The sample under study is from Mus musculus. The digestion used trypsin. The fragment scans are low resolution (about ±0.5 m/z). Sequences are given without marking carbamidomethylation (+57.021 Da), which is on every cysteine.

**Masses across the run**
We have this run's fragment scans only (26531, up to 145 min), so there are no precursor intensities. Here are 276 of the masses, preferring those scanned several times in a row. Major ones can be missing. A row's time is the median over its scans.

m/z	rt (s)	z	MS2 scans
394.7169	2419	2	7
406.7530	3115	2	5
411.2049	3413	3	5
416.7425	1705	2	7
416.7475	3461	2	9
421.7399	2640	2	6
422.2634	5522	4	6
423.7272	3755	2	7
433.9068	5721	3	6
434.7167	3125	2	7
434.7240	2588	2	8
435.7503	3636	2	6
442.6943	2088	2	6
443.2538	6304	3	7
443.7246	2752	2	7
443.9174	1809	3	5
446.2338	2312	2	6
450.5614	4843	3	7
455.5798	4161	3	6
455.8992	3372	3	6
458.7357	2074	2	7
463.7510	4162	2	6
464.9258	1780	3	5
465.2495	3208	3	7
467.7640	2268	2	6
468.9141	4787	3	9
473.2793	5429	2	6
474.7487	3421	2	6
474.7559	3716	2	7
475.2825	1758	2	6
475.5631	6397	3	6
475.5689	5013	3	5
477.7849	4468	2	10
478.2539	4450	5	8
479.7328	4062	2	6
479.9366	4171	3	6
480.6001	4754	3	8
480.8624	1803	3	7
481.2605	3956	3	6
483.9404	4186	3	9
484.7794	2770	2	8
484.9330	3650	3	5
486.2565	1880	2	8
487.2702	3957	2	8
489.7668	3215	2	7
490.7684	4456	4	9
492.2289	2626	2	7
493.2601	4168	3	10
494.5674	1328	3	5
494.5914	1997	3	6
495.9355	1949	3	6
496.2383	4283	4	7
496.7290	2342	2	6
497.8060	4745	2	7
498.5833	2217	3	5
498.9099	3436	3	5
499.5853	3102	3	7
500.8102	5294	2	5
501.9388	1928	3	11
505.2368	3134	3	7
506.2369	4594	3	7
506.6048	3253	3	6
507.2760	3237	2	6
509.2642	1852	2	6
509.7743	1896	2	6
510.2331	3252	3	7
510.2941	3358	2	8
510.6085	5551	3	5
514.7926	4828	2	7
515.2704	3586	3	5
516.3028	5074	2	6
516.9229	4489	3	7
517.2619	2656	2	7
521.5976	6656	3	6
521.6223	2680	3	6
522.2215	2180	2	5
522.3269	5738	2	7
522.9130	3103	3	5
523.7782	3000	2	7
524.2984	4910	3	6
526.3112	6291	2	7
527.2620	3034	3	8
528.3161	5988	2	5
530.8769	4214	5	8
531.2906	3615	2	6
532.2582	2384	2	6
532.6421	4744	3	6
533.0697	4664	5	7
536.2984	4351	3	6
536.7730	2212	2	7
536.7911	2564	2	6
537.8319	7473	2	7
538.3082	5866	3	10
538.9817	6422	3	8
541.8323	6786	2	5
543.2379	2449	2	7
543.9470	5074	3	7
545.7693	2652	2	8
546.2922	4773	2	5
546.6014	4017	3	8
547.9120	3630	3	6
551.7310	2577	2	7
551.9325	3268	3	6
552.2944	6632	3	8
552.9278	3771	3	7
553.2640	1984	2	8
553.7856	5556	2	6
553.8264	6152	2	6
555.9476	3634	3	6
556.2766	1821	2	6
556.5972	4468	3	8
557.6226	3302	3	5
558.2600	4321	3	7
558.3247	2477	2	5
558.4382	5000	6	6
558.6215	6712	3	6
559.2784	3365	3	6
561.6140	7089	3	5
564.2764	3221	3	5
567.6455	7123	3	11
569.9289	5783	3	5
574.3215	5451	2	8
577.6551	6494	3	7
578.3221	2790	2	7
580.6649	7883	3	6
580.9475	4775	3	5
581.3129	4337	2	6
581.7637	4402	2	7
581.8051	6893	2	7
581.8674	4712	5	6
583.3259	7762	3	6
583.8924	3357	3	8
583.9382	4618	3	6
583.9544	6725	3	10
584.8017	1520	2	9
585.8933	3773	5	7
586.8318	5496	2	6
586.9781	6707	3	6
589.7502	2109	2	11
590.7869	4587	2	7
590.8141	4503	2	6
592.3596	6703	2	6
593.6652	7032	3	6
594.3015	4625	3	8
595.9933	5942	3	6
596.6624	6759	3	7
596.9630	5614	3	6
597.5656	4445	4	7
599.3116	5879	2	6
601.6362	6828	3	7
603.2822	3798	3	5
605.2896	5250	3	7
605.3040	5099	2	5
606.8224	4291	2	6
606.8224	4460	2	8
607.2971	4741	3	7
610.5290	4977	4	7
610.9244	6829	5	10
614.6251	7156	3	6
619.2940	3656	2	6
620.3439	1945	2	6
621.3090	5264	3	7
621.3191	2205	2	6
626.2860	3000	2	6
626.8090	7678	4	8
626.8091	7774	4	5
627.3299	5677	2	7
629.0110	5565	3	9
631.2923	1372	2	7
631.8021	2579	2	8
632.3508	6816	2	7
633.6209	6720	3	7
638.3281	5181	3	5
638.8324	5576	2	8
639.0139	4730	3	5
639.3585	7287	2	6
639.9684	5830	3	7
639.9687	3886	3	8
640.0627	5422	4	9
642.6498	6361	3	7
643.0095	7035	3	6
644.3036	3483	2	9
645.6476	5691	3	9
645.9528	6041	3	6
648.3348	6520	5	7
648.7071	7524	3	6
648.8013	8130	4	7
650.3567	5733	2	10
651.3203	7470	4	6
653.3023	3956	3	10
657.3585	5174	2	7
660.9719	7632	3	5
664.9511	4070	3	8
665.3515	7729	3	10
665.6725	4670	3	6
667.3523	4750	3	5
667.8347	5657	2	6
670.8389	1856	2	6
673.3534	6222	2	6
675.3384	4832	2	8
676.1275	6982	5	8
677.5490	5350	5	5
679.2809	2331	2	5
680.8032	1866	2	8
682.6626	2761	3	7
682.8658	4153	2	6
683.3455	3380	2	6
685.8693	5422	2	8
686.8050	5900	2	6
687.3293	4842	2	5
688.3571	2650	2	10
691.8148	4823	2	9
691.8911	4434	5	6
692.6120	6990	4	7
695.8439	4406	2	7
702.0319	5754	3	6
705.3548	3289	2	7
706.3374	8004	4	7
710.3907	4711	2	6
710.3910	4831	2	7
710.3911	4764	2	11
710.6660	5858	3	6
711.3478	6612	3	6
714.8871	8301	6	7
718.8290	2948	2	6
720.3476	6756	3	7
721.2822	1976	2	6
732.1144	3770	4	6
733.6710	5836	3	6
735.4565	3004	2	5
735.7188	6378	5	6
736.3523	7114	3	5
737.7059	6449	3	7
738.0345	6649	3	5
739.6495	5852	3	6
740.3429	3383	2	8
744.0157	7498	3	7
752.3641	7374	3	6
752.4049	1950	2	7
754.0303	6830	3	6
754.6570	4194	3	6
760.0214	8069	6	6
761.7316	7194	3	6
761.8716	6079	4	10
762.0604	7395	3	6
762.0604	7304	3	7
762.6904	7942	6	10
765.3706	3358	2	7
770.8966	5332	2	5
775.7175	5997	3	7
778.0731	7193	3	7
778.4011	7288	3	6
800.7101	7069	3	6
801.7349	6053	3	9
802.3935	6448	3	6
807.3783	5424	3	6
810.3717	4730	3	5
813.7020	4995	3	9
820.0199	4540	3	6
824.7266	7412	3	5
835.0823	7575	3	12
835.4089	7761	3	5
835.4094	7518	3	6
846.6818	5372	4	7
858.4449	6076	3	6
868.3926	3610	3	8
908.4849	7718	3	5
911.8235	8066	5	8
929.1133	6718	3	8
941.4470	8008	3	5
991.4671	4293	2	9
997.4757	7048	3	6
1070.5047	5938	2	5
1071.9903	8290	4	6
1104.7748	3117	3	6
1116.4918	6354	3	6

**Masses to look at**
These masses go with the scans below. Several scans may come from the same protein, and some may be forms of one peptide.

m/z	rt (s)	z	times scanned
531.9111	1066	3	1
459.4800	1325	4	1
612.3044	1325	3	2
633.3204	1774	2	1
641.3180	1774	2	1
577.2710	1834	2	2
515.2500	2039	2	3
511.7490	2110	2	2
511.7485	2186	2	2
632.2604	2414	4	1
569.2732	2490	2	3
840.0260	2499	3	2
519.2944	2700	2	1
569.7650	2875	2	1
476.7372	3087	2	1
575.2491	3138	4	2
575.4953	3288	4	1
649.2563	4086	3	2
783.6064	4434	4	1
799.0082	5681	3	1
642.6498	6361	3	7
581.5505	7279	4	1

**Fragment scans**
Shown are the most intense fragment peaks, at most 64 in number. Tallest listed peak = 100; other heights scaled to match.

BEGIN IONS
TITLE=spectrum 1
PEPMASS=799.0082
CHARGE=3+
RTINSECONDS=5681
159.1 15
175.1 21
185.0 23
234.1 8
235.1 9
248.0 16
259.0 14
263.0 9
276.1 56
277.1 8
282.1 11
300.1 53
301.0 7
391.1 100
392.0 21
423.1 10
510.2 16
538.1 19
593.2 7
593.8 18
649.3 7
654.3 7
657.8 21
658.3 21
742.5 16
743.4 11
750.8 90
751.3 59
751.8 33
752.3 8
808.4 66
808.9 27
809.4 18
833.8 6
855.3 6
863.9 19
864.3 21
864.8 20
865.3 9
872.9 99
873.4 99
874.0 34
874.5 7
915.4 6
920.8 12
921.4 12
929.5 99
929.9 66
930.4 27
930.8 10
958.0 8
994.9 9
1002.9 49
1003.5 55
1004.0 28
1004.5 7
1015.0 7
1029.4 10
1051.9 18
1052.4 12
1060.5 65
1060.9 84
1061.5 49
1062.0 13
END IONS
Rank 1: DCDFLEDGEERNCTGKFFR
Conf.: secure
Runners-up: -
Assignments:
| m/z | ion |
|---|---|
| 175.1 | y1 |
| 235.1 | y3^2 |
| 248.0 | a2 |
| 276.1 | b2 |
| 391.1 | b3 |
| 392.0 | b3 13C |
| 510.2 | a4 |
| 538.1 | b4 |
| 593.2 | y9^2 |
| 654.3 | y5 |
| 657.8 | y10^2 |
| 750.8 | y12^2 |
| 808.4 | y13^2 |
| 872.9 | y14^2 |
| 915.4 | y7 |
| 929.5 | y15^2 |
| 1002.9 | y16^2 |
| 1029.4 | y8 |
| 1060.9 | y17^2 |

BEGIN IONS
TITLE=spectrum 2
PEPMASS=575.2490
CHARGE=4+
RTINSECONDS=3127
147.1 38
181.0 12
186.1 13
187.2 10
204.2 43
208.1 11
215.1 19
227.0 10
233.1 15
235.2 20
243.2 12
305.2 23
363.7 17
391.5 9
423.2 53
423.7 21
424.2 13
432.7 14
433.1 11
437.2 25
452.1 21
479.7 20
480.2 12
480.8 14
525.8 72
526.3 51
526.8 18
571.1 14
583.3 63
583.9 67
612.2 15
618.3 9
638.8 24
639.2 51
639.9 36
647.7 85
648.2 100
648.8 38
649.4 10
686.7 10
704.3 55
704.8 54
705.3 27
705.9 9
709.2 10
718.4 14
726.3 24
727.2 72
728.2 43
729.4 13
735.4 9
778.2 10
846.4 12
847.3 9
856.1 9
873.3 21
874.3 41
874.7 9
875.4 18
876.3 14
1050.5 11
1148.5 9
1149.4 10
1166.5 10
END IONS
Rank 1: QPKDCDFLEDGEERNCTGK
Conf.: secure
Runners-up: -
Assignments:
| m/z | ion |
|---|---|
| 147.1 | y1 |
| 186.1 | y2-H2O |
| 204.2 | y2 |
| 208.1 | b2-H2O |
| 233.1 | y4^2 |
| 235.2 | b4^2 |
| 305.2 | y3 |
| 452.1 | b4-NH3 |
| 525.8 | y9^2 |
| 571.1 | prec-H2O^4 |
| 583.3 | y10^2 |
| 612.2 | b5-NH3 or b15^3 |
| 648.2 | y11^2 |
| 704.3 | y12^2 |
| 726.3 | b6-H2O |
| 727.2 | b6-NH3 |
| 728.2 | b6-NH3 13C |
| 735.4 | y6 |
| 778.2 | y13^2 |
| 846.4 | y7-H2O |
| 873.3 | b7-H2O |
| 874.3 | b7-NH3 |
| 1050.5 | y9 |

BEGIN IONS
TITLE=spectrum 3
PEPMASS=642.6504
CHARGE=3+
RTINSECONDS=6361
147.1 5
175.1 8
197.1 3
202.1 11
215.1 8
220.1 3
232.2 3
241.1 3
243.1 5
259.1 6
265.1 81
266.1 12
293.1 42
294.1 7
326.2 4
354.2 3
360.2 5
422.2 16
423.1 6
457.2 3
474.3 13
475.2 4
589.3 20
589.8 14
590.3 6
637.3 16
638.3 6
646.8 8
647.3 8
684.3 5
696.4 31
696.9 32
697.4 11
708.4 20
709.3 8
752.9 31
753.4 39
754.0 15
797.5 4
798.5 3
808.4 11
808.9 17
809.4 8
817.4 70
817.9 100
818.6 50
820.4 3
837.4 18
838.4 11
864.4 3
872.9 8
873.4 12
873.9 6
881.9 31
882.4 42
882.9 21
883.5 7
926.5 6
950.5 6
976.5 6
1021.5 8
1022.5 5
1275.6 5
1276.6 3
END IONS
Rank 1: YEEIVDRAIEAYNQGR
Conf.: secure
Runners-up: -
Assignments:
| m/z | ion |
|---|---|
| 175.1 | y1 |
| 215.1 | y2-NH3 |
| 232.2 | y2 |
| 265.1 | a2 |
| 293.1 | b2 |
| 360.2 | y3 |
| 422.2 | b3 |
| 457.2 | y4-NH3 |
| 474.3 | y4 |
| 475.2 | y4 13C |
| 589.3 | y10^2 |
| 637.3 | y5 |
| 638.3 | y5 13C |
| 646.8 | y11^2 |
| 696.4 | y12^2 |
| 708.4 | y6 |
| 709.3 | y6 13C |
| 752.9 | y13^2 |
| 808.4 | y14-H2O^2 |
| 817.9 | y14^2 |
| 820.4 | y7-NH3 |
| 837.4 | y7 |
| 838.4 | y7 13C |
| 882.4 | y15^2 |
| 950.5 | y8 |
| 976.5 | b8 |
| 1021.5 | y9 |
| 1022.5 | y9 13C |
| 1275.6 | y11-NH3 |
| 1276.6 | y11-NH3 13C |

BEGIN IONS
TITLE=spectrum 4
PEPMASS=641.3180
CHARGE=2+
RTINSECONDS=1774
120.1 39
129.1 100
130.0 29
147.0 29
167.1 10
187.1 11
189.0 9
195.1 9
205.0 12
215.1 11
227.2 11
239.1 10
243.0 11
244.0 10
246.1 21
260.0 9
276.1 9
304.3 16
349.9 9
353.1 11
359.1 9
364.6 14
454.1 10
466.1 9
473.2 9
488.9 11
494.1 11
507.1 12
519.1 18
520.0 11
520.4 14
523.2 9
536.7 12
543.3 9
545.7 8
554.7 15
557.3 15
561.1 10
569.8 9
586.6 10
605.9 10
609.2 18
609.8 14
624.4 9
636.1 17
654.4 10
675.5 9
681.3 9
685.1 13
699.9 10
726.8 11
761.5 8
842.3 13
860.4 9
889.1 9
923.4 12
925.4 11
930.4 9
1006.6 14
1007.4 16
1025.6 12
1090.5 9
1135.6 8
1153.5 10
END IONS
Rank 1: KM[+15.9949]SCTNANLVK
Conf.: secure
Runners-up: -
Assignments:
| m/z | ion |
|---|---|
| 129.1 | y1-H2O |
| 147.0 | y1 |
| 246.1 | y2 |
| 276.1 | b2 |
| 359.1 | y3 |
| 473.2 | y4 |
| 523.2 | b4 |
| 624.4 | b5 |
| 923.4 | b8 |
| 1006.6 | y9 |
| 1135.6 | b10 |
| 1153.5 | y10 |

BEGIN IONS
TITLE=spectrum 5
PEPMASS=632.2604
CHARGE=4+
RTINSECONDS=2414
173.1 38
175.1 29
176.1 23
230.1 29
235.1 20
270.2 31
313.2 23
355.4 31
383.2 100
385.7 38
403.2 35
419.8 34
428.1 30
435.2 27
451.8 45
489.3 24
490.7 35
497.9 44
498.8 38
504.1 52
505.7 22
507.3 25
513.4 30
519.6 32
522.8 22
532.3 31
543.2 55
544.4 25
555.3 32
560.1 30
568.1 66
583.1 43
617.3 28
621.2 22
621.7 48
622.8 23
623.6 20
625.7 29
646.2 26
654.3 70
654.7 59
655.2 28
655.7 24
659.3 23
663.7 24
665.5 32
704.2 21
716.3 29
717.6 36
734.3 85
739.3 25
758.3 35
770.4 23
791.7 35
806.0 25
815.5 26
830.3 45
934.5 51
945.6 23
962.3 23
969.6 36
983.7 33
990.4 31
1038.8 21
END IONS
Rank 1: unidentified

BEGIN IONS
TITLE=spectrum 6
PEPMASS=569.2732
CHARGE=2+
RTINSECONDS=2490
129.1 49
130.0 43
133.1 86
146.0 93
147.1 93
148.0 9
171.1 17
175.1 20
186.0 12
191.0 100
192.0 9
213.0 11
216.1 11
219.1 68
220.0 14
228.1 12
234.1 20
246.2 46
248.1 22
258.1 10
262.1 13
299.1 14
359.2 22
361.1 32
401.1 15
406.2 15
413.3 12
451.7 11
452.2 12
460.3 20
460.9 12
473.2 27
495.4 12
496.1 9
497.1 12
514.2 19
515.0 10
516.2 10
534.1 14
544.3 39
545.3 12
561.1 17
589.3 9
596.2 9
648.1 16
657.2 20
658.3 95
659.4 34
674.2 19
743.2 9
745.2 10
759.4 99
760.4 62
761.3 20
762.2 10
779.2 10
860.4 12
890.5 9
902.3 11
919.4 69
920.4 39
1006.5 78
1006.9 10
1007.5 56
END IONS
Relative to scan 4, this peptide measures about 144.09 Da lighter. The peaks in common include scan 4's y1, y2, y3, y4 and y9. Moved by the same mass: scan 4's b8 to 779.2 (b7 here).
Rank 1: MSCTNANLVK
Conf.: secure
Runners-up: -
Assignments:
| m/z | ion |
|---|---|
| 129.1 | y1-H2O |
| 147.1 | y1 |
| 191.0 | a2 |
| 219.1 | b2 |
| 246.2 | y2 |
| 359.2 | y3 |
| 361.1 | b3-H2O |
| 452.2 | a4 |
| 460.3 | y8^2 |
| 473.2 | y4 |
| 544.3 | y5 |
| 545.3 | y5 13C |
| 658.3 | y6 |
| 659.4 | y6 13C |
| 759.4 | y7 |
| 760.4 | y7 13C |
| 779.2 | b7 |
| 919.4 | y8 |
| 920.4 | y8 13C |
| 1006.5 | y9 |

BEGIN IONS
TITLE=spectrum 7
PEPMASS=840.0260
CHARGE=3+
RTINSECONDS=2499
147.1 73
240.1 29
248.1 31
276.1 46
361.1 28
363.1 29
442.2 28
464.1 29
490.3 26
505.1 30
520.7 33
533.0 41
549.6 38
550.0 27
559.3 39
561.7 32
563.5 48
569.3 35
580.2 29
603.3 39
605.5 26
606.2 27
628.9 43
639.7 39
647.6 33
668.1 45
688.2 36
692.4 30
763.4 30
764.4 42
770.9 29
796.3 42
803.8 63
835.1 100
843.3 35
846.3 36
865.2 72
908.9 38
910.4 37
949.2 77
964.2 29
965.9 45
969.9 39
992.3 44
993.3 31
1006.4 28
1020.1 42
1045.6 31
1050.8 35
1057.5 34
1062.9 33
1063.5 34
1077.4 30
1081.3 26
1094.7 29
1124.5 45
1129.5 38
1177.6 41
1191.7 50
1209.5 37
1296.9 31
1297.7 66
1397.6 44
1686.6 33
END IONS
Rank 1: DCSREDTQETSFNDKQDVSEK
Conf.: secure
Runners-up: -
Assignments:
| m/z | ion |
|---|---|
| 147.1 | y1 |
| 248.1 | a2 |
| 276.1 | b2 or y2 |
| 363.1 | y3 |
| 580.2 | y15-H2O^3 |
| 605.5 | y10^2 or b15^3 |
| 843.3 | b14^2 |
| 846.3 | b7-H2O |
| 992.3 | b8 |
| 993.3 | b8 13C |
| 1209.5 | y10 |
| 1397.6 | y12 |

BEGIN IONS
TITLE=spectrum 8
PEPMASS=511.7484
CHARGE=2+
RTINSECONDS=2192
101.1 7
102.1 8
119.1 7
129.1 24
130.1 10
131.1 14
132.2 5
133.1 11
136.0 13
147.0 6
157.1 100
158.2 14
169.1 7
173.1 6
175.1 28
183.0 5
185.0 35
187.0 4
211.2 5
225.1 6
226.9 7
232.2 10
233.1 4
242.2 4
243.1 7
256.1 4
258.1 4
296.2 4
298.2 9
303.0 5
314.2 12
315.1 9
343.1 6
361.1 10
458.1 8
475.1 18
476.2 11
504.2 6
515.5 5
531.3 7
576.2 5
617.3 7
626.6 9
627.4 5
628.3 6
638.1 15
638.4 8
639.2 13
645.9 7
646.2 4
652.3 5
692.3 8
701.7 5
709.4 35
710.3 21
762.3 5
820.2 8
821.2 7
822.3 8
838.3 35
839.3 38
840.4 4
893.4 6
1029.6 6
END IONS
Rank 1: AIEAYNQ[+0.9840]GR
Conf.: favoured
Runners-up: AIEAYN[+0.9840]QGR - outside chance
The doubt is over which residue is modified.
Assignments under the best match:
| m/z | ion |
|---|---|
| 136.0 | imm(Y) |
| 157.1 | a2 or y1-H2O |
| 175.1 | y1 |
| 185.0 | b2 |
| 232.2 | y2 |
| 296.2 | b3-H2O |
| 314.2 | b3 |
| 343.1 | y3-H2O |
| 361.1 | y3 |
| 458.1 | y4-NH3 |
| 475.1 | y4 |
| 638.1 | y5 |
| 692.3 | y6-NH3 |
| 709.4 | y6 |
| 838.3 | y7 |

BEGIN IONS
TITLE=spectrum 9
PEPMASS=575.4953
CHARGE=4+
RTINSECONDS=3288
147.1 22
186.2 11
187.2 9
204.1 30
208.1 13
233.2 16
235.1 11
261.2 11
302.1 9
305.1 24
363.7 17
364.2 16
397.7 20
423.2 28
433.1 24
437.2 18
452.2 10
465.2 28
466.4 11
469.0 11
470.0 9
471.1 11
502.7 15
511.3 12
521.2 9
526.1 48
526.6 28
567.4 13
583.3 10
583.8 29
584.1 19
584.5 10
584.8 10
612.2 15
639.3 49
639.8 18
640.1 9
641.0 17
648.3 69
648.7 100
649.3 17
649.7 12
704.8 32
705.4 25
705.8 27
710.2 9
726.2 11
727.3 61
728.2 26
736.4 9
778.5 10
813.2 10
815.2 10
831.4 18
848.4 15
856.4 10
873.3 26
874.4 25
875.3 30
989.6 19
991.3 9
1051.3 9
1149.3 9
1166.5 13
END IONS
Against scan 2, the neutral mass is about 0.99 Da heavier. Recurring here: that scan's b4^2, y1, y2, y3, y4^2, y9^2 and y13^2.
Rank 1: QPKDCDFLEDGEERN[+0.9840]CTGK
Conf.: secure
Runners-up: -
Assignments:
| m/z | ion |
|---|---|
| 147.1 | y1 |
| 204.1 | y2 |
| 208.1 | b2-H2O |
| 233.2 | y4^2 |
| 235.1 | b4^2 |
| 305.1 | y3 |
| 452.2 | b4-NH3 |
| 465.2 | y4 |
| 469.0 | b4 |
| 502.7 | b8^2 |
| 526.1 | y9^2 |
| 567.4 | b9^2 |
| 583.8 | y10^2 |
| 612.2 | b5-NH3 or b15^3 |
| 639.3 | y11-H2O^2 |
| 648.7 | y11^2 |
| 704.8 | y12^2 |
| 726.2 | b6-H2O |
| 727.3 | b6-NH3 |
| 728.2 | b6-NH3 13C |
| 736.4 | y6 |
| 778.5 | y13^2 |
| 873.3 | b7-H2O |
| 1051.3 | y9 |
| 1166.5 | y10 |

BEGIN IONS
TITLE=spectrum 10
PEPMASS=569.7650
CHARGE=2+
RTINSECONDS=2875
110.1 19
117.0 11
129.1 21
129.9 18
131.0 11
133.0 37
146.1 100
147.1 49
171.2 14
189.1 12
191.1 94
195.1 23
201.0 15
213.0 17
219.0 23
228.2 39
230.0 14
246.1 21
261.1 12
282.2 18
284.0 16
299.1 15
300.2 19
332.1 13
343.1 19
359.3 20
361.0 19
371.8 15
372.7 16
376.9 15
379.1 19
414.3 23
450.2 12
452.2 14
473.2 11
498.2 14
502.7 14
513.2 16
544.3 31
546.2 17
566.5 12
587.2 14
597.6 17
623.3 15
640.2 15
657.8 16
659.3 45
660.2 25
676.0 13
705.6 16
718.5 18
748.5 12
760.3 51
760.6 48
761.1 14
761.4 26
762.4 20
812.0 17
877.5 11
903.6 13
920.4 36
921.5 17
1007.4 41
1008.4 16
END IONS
Against scan 6, the neutral mass is about 0.98 Da heavier. Shared peaks include scan 6's b2, y2, y3, y4 and y5.
Rank 1: MSCTN[+0.9840]ANLVK
Conf.: probable
Runners-up: -
Assignments:
| m/z | ion |
|---|---|
| 129.1 | y1-H2O |
| 191.1 | a2 |
| 201.0 | b2-H2O |
| 219.0 | b2 |
| 228.2 | y2-H2O |
| 246.1 | y2 |
| 359.3 | y3 |
| 361.0 | b3-H2O |
| 379.1 | b3 |
| 473.2 | y4 |
| 544.3 | y5 |
| 659.3 | y6 |
| 660.2 | y6 13C |
| 760.3 | y7 |
| 920.4 | y8 |
| 921.5 | y8 13C |
| 1007.4 | y9 |
| 1008.4 | y9 13C |

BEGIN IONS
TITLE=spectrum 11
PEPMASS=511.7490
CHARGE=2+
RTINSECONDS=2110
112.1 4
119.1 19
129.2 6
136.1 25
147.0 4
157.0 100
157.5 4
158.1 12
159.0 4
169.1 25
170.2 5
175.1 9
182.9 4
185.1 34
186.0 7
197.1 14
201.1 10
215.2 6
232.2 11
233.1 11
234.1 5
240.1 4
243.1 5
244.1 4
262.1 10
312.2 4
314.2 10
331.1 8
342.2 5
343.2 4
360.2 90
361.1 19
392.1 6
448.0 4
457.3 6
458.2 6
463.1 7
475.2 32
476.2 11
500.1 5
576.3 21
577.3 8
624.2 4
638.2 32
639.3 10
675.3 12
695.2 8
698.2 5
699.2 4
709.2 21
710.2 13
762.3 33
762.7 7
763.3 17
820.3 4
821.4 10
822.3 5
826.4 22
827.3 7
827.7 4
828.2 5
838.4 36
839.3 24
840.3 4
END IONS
Against scan 3, the neutral mass is about 903.45 Da lighter. Shared peaks include scan 3's y1, y2 and y3.
Rank 1: AIEAYN[+0.9840]QGR
Conf.: probable
Runners-up: -
Assignments:
| m/z | ion |
|---|---|
| 136.1 | imm(Y) |
| 157.0 | a2 or y1-H2O |
| 175.1 | y1 |
| 185.1 | b2 |
| 232.2 | y2 |
| 314.2 | b3 |
| 342.2 | y3-H2O |
| 360.2 | y3 |
| 361.1 | y3 13C |
| 458.2 | y4-NH3 |
| 475.2 | y4 |
| 476.2 | y4 13C |
| 638.2 | y5 |
| 639.3 | y5 13C |
| 709.2 | y6 |
| 710.2 | y6 13C |
| 821.4 | y7-NH3 |
| 822.3 | y7-NH3 13C |
| 838.4 | y7 |
| 839.3 | y7 13C |

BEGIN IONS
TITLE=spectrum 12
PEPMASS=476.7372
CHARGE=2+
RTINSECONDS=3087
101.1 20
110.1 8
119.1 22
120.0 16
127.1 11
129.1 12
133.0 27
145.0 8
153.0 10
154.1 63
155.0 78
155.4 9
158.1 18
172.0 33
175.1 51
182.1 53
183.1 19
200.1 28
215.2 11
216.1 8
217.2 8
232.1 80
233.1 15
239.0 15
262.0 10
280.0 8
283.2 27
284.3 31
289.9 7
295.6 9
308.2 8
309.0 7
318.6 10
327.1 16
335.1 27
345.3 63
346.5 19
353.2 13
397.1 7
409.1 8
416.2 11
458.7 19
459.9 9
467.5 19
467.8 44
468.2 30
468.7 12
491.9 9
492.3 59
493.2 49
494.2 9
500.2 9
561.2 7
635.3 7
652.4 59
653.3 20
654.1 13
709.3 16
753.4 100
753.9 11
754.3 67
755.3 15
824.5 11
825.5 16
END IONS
Rank 1: QATCFLGR
Conf.: secure
Runners-up: -
Assignments:
| m/z | ion |
|---|---|
| 101.1 | a1 |
| 158.1 | y1-NH3 |
| 172.0 | a2 |
| 175.1 | y1 |
| 182.1 | b2-H2O |
| 200.1 | b2 |
| 232.1 | y2 |
| 283.2 | b3-H2O |
| 345.3 | y3 |
| 467.8 | prec-H2O^2 |
| 492.3 | y4 |
| 635.3 | y5-NH3 |
| 652.4 | y5 |
| 653.3 | y5 13C |
| 753.4 | y6 |
| 824.5 | y7 |

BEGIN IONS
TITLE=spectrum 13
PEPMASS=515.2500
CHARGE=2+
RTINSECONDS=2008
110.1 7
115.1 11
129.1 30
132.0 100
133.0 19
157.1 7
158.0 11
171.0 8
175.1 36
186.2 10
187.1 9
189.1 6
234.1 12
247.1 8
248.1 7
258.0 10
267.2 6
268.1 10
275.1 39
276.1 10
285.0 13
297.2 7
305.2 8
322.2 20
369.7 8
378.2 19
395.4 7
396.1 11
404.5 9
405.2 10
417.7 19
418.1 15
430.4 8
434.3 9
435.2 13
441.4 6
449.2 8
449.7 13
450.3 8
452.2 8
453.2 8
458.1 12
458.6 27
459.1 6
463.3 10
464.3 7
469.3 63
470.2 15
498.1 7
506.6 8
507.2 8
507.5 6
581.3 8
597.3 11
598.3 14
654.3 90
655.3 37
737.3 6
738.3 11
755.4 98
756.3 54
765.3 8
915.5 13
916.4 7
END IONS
Compared with scan 1, the neutral mass is about 1365.52 Da lighter. The peaks in common include scan 1's y1, y5 and y7. Moved by the same mass, divided by the ion's charge: scan 1's y17^2 to 378.2 (y6^2 here).
Rank 1: NCTGKFFR
Conf.: secure
Runners-up: -
Assignments:
| m/z | ion |
|---|---|
| 157.1 | y1-H2O |
| 175.1 | y1 |
| 247.1 | a2 |
| 258.0 | b2-NH3 |
| 275.1 | b2 |
| 305.2 | y2-NH3 |
| 322.2 | y2 |
| 378.2 | y6^2 |
| 452.2 | y3-NH3 |
| 469.3 | y3 |
| 470.2 | y3 13C |
| 597.3 | y4 |
| 654.3 | y5 |
| 655.3 | y5 13C |
| 737.3 | y6-H2O |
| 755.4 | y6 |
| 756.3 | y6 13C |
| 915.5 | y7 |
| 916.4 | y7 13C |

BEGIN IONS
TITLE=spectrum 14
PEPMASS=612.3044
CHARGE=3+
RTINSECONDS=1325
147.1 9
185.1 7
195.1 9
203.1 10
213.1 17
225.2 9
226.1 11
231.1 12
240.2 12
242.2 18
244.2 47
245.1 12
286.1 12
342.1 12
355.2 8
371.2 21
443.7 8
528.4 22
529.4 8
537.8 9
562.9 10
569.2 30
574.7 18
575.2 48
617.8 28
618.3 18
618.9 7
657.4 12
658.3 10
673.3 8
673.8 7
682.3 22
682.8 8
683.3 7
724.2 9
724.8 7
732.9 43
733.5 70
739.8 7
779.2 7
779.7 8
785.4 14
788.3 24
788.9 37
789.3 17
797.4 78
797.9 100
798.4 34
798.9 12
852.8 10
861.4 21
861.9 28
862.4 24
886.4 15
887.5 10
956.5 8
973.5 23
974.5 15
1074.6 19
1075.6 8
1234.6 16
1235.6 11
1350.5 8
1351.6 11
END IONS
Rank 1: IKETECTSTQERQPK
Conf.: secure
Runners-up: -
Assignments:
| m/z | ion |
|---|---|
| 147.1 | y1 |
| 225.2 | b2-NH3 |
| 226.1 | y2-H2O |
| 242.2 | b2 |
| 244.2 | y2 |
| 355.2 | y3-NH3 |
| 371.2 | b3 |
| 443.7 | y7^2 |
| 528.4 | y4 |
| 529.4 | y4 13C |
| 537.8 | y9^2 |
| 574.7 | y14^3 |
| 617.8 | y10^2 |
| 657.4 | y5 |
| 673.3 | y11-H2O^2 |
| 682.3 | y11^2 |
| 785.4 | y6 |
| 797.4 | y13^2 |
| 861.9 | y14^2 |
| 862.4 | b7 |
| 886.4 | y7 |
| 887.5 | y7 13C |
| 956.5 | y8-NH3 |
| 973.5 | y8 |
| 974.5 | y8 13C |
| 1074.6 | y9 |
| 1075.6 | y9 13C |
| 1234.6 | y10 |
| 1235.6 | y10 13C |

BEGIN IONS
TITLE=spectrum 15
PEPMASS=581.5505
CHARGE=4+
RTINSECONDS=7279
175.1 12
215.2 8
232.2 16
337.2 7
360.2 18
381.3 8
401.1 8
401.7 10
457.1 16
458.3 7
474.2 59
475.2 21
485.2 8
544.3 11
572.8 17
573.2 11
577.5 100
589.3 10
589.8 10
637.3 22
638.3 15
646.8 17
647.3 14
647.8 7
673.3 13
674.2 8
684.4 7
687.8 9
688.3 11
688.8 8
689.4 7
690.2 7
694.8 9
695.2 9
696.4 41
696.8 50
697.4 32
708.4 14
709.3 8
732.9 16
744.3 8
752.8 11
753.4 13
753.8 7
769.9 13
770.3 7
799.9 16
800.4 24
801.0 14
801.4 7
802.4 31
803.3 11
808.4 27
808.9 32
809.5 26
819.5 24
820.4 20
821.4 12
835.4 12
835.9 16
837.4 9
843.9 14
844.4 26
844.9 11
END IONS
Compared with scan 3, this peptide measures about 397.24 Da heavier. The peaks in common include scan 3's y3, y4, y5, y6, y7, y10^2, y11^2 and y12^2. Moved by the same mass: that scan's b3 to 819.5 (b6 here).
Rank 1: QLRYEEIVDRAIEAYNQGR
Conf.: secure
Runners-up: -
Assignments:
| m/z | ion |
|---|---|
| 175.1 | y1 |
| 215.2 | y2-NH3 |
| 232.2 | y2 |
| 360.2 | y3 |
| 381.3 | b3-NH3 |
| 474.2 | y4 |
| 475.2 | y4 13C |
| 544.3 | b4-NH3 |
| 577.5 | prec-H2O^4 |
| 589.3 | y10^2 |
| 637.3 | y5 |
| 646.8 | y11^2 |
| 696.8 | y12^2 |
| 708.4 | y6 |
| 709.3 | y6 13C |
| 802.4 | b6-NH3 |
| 803.3 | b6-NH3 13C |
| 808.9 | b13^2 |
| 819.5 | b6 |
| 837.4 | y7 |
| 843.9 | b14^2 |

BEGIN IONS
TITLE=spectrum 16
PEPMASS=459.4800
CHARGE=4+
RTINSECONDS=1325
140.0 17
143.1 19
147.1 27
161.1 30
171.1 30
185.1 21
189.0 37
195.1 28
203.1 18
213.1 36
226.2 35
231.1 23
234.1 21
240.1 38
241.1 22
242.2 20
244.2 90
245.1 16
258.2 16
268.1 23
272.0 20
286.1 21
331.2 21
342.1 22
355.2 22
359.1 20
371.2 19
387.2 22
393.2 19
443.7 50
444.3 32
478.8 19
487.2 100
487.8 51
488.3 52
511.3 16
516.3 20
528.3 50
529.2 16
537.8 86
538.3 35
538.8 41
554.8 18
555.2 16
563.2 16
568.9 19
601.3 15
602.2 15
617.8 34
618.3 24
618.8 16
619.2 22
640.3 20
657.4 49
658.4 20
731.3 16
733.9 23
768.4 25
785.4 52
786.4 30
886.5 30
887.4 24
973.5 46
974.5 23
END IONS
Same neutral mass as scan 14, in a different charge state and at about the same time. Recurring here: that scan's y4, y5, y6, y7, y7^2, y8, y9^2 and y10^2.
Rank 1: IKETECTSTQERQPK
Conf.: secure
Runners-up: -
Assignments:
| m/z | ion |
|---|---|
| 147.1 | y1 |
| 226.2 | y2-H2O |
| 244.2 | y2 |
| 355.2 | y3-NH3 |
| 359.1 | y9^3 |
| 371.2 | b3 |
| 393.2 | y6^2 |
| 443.7 | y7^2 |
| 487.2 | y8^2 |
| 511.3 | y4-NH3 |
| 528.3 | y4 |
| 529.2 | y4 13C |
| 537.8 | y9^2 |
| 601.3 | b5 |
| 617.8 | y10^2 |
| 640.3 | y5-NH3 |
| 657.4 | y5 |
| 658.4 | y5 13C |
| 768.4 | y6-NH3 |
| 785.4 | y6 |
| 786.4 | y6 13C |
| 886.5 | y7 |
| 973.5 | y8 |
| 974.5 | y8 13C |

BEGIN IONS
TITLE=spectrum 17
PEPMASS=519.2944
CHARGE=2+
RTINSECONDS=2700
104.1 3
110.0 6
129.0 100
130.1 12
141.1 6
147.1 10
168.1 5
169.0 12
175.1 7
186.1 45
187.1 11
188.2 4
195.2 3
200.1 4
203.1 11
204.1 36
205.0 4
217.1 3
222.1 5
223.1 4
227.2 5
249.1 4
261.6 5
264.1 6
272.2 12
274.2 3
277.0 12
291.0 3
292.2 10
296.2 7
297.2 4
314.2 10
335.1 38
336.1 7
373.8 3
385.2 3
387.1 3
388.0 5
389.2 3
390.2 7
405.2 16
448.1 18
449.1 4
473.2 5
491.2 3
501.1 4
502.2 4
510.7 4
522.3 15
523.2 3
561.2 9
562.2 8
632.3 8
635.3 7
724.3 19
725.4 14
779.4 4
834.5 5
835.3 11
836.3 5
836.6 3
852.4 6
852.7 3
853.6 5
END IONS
Rank 1: GKQYLIMGK
Conf.: secure
Runners-up: -
Assignments:
| m/z | ion |
|---|---|
| 104.1 | imm(M) |
| 129.0 | y1-H2O |
| 147.1 | y1 |
| 168.1 | b2-H2O |
| 169.0 | b2-NH3 |
| 186.1 | b2 |
| 204.1 | y2 |
| 296.2 | b3-H2O |
| 314.2 | b3 |
| 335.1 | y3 |
| 448.1 | y4 |
| 449.1 | y4 13C |
| 561.2 | y5 |
| 724.3 | y6 |
| 852.4 | y7 |

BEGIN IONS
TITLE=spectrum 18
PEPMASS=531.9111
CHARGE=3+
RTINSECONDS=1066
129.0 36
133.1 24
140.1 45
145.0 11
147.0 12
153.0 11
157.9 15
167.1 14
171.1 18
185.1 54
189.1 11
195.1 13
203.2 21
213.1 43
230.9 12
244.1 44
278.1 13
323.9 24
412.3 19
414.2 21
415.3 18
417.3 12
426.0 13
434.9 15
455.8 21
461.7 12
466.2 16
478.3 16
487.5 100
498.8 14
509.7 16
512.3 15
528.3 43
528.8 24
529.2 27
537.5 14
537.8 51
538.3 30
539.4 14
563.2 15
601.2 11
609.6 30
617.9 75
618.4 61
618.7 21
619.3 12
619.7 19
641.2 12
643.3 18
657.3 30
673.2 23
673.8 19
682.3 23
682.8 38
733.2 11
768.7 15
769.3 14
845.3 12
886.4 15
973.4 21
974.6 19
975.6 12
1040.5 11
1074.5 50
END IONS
Relative to scan 16, this peptide measures about 241.18 Da lighter. Shared peaks include scan 16's y2, y4, y5, y7, y8, y8^2, y9^2 and y10^2.
Rank 1: ETECTSTQERQPK
Conf.: secure
Runners-up: -
Assignments:
| m/z | ion |
|---|---|
| 129.0 | y1-H2O |
| 147.0 | y1 |
| 213.1 | b2-H2O |
| 244.1 | y2 |
| 487.5 | y8^2 |
| 528.3 | y4 |
| 537.8 | y9^2 |
| 617.9 | y10^2 |
| 657.3 | y5 |
| 682.8 | y11^2 |
| 886.4 | y7 |
| 973.4 | y8 |
| 1074.5 | y9 |

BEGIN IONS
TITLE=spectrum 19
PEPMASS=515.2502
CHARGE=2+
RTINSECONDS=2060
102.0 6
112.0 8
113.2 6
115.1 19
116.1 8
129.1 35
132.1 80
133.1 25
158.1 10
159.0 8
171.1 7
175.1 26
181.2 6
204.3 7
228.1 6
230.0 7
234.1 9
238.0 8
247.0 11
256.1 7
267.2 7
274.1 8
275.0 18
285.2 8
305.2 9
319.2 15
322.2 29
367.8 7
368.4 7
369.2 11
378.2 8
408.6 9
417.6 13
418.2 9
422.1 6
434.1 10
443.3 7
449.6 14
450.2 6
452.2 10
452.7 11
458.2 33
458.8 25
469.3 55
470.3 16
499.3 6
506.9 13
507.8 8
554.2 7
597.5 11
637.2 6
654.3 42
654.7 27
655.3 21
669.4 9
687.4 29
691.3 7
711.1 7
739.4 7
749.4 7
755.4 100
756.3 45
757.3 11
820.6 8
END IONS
The same precursor as scan 13. Recurring here: that scan's b2, y1, y2, y3, y4, y5, y6 and y6^2.
Rank 1: NCTGKFFR
Conf.: secure
Runners-up: -
Assignments:
| m/z | ion |
|---|---|
| 158.1 | y1-NH3 |
| 175.1 | y1 |
| 247.0 | a2 |
| 275.0 | b2 |
| 305.2 | y2-NH3 |
| 322.2 | y2 |
| 378.2 | y6^2 |
| 452.2 | y3-NH3 |
| 458.2 | y7^2 |
| 469.3 | y3 |
| 470.3 | y3 13C |
| 597.5 | y4 |
| 654.3 | y5 |
| 691.3 | b6-NH3 |
| 755.4 | y6 |
| 756.3 | y6 13C |

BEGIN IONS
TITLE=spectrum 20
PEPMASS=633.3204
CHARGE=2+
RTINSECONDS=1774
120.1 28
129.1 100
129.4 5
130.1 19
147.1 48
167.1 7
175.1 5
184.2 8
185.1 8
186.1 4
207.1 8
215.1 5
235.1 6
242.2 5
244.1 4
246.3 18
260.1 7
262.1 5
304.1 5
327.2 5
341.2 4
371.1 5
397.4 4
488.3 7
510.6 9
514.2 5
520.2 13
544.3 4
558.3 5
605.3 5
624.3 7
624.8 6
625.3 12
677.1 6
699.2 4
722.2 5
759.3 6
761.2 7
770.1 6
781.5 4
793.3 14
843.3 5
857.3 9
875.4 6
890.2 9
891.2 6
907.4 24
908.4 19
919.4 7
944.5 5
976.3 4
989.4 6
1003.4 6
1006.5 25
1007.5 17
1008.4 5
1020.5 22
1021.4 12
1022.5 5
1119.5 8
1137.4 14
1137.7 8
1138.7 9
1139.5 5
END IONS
Relative to scan 4, the neutral mass is about 16.00 Da lighter. The peaks in common include that scan's y1, y2 and y9. Shifted by that mass: that scan's b2 to 260.1, b8 to 907.4, y10 to 1137.4.
Rank 1: KMSCTNANLVK
Conf.: secure
Runners-up: -
Assignments:
| m/z | ion |
|---|---|
| 129.1 | y1-H2O |
| 147.1 | y1 |
| 242.2 | b2-H2O |
| 246.3 | y2 |
| 260.1 | b2 |
| 341.2 | y3-H2O |
| 510.6 | b9^2 |
| 544.3 | y5 |
| 624.3 | prec-H2O^2 |
| 625.3 | prec-NH3^2 |
| 722.2 | b6 |
| 793.3 | b7 |
| 907.4 | b8 |
| 919.4 | y8 |
| 989.4 | y9-NH3 |
| 1003.4 | b9-NH3 |
| 1006.5 | y9 |
| 1007.5 | y9 13C |
| 1020.5 | b9 |
| 1021.4 | b9 13C |
| 1137.4 | y10 |

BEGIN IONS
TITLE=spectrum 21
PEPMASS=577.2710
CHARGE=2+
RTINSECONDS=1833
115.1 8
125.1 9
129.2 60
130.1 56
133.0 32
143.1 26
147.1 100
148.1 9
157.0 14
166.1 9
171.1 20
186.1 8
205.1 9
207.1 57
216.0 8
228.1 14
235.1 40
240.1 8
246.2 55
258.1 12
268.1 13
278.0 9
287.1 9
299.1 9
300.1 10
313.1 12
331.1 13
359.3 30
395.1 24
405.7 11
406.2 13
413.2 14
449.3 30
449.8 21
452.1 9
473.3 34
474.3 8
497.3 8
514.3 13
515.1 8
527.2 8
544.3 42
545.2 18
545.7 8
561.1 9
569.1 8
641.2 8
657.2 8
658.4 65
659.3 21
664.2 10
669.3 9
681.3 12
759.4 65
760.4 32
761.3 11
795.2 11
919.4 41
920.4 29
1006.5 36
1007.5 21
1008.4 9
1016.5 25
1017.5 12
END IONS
Against scan 6, this peptide measures about 16.00 Da heavier. Shared peaks include that scan's y2, y3, y4, y5, y6, y7, y8 and y9. Moved by the same mass: that scan's b2 to 235.1, b7 to 795.2.
Rank 1: M[+15.9949]SCTNANLVK
Conf.: secure
Runners-up: -
Assignments:
| m/z | ion |
|---|---|
| 129.2 | y1-H2O |
| 147.1 | y1 |
| 207.1 | a2 |
| 235.1 | b2 |
| 246.2 | y2 |
| 359.3 | y3 |
| 395.1 | b3 |
| 473.3 | y4 |
| 474.3 | y4 13C |
| 544.3 | y5 |
| 545.2 | y5 13C |
| 658.4 | y6 |
| 659.3 | y6 13C |
| 664.2 | b6-NH3 |
| 681.3 | b6 |
| 759.4 | y7 |
| 760.4 | y7 13C |
| 795.2 | b7 |
| 919.4 | y8 |
| 920.4 | y8 13C |
| 1006.5 | y9 |

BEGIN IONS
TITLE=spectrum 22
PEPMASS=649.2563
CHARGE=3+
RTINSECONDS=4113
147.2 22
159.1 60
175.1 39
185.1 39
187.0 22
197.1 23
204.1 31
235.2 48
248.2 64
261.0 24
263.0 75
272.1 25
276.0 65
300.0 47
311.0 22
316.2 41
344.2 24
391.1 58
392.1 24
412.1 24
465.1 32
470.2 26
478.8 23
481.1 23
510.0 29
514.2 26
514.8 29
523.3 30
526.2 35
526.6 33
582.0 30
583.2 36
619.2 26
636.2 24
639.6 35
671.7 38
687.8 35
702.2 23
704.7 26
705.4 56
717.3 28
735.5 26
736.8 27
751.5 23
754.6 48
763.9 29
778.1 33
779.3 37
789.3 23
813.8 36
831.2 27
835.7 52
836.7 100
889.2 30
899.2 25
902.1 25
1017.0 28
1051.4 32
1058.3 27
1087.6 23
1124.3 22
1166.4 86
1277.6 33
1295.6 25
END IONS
Against scan 9, the neutral mass is about 353.21 Da lighter. The peaks in common include that scan's y1, y2, y4, y9, y9^2, y10, y12^2 and y13^2.
Rank 1: DCDFLEDGEERN[+0.9840]CTGK
Conf.: probable
Runners-up: -
Assignments:
| m/z | ion |
|---|---|
| 147.2 | y1 |
| 204.1 | y2 |
| 248.2 | a2 |
| 276.0 | b2 |
| 391.1 | b3 |
| 465.1 | y4 |
| 526.2 | y9^2 |
| 704.7 | y12^2 |
| 778.1 | y13^2 |
| 835.7 | y14^2 |
| 1051.4 | y9 |
| 1166.4 | y10 |
| 1295.6 | y11 |

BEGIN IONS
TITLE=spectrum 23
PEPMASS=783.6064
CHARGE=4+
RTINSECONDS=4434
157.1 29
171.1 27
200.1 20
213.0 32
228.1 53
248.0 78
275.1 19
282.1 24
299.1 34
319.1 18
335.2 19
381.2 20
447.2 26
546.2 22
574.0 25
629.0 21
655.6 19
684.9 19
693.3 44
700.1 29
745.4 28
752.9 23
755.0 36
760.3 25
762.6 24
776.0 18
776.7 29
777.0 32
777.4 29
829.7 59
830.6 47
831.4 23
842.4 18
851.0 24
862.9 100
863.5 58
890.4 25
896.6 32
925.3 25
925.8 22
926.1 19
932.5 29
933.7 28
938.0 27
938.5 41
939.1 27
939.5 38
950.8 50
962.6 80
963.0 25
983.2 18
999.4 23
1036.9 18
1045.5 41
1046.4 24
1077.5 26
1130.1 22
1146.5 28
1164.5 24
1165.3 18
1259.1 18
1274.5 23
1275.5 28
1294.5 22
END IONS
Rank 1: SCAQVVCPRPQSCLVDQTGSAHCVVCR
Conf.: secure
Runners-up: -
Assignments:
| m/z | ion |
|---|---|
| 157.1 | y1-H2O |
| 248.0 | b2 |
| 319.1 | b3 |
| 335.2 | y2 |
| 447.2 | b4 |
| 546.2 | b5 |
| 574.0 | y10^2 |
| 693.3 | y5 |
| 776.7 | y20^3 |
| 829.7 | y21^3 |
| 862.9 | y22^3 or b15-H2O^2 |
| 925.3 | y16^2 |
| 938.5 | y24^3 |
| 962.6 | y25^3 |
| 1045.5 | y9 |
| 1046.4 | y9 13C |
| 1146.5 | y10 |
| 1164.5 | y20^2 |
| 1274.5 | y11 |

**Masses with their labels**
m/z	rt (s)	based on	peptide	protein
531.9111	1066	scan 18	ETECTSTQERQPK	Ngp
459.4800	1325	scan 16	IKETECTSTQERQPK	Ngp
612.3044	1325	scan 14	IKETECTSTQERQPK	Ngp
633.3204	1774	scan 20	KMSCTNANLVK	C5
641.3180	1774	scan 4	KM[+15.9949]SCTNANLVK	C5
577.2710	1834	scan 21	M[+15.9949]SCTNANLVK	C5
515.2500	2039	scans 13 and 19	NCTGKFFR	Ngp
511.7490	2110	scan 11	AIEAYN[+0.9840]QGR	Ngp
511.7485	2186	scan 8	AIEAYNQ[+0.9840]GR (site uncertain)	Ngp
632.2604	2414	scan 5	unassigned	-
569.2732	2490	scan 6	MSCTNANLVK	C5
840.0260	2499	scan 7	DCSREDTQETSFNDKQDVSEK	Ngp
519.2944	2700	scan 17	GKQYLIMGK	C5
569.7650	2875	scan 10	MSCTN[+0.9840]ANLVK	C5
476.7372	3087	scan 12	QATCFLGR	Fstl3
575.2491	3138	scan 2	QPKDCDFLEDGEERNCTGK	Ngp
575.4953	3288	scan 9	QPKDCDFLEDGEERN[+0.9840]CTGK	Ngp
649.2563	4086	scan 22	DCDFLEDGEERN[+0.9840]CTGK	Ngp
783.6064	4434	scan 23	SCAQVVCPRPQSCLVDQTGSAHCVVCR	Fstl3
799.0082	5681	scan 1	DCDFLEDGEERNCTGKFFR	Ngp
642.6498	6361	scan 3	YEEIVDRAIEAYNQGR	Ngp
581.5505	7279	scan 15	QLRYEEIVDRAIEAYNQGR	Ngp

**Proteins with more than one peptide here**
- Scans 1, 2, 3, 7, 8, 9, 11, 13, 14, 15, 16, 18, 19 and 22: 10 peptides of Neutrophilic granule protein (Ngp, O08692). These scans cover residues 24-42, 71-104 and 118-138 of its 167 residues.
- Scans 4, 6, 10, 17, 20 and 21: 3 peptides of Complement C5 (C5, P06684). These scans cover residues 1606-1625 of its 1680 residues.
- Scans 12 and 23: 2 peptides of Follistatin-related protein 3 (Fstl3, Q9EQC7). These scans cover residues 168-194 and 224-231 of its 256 residues.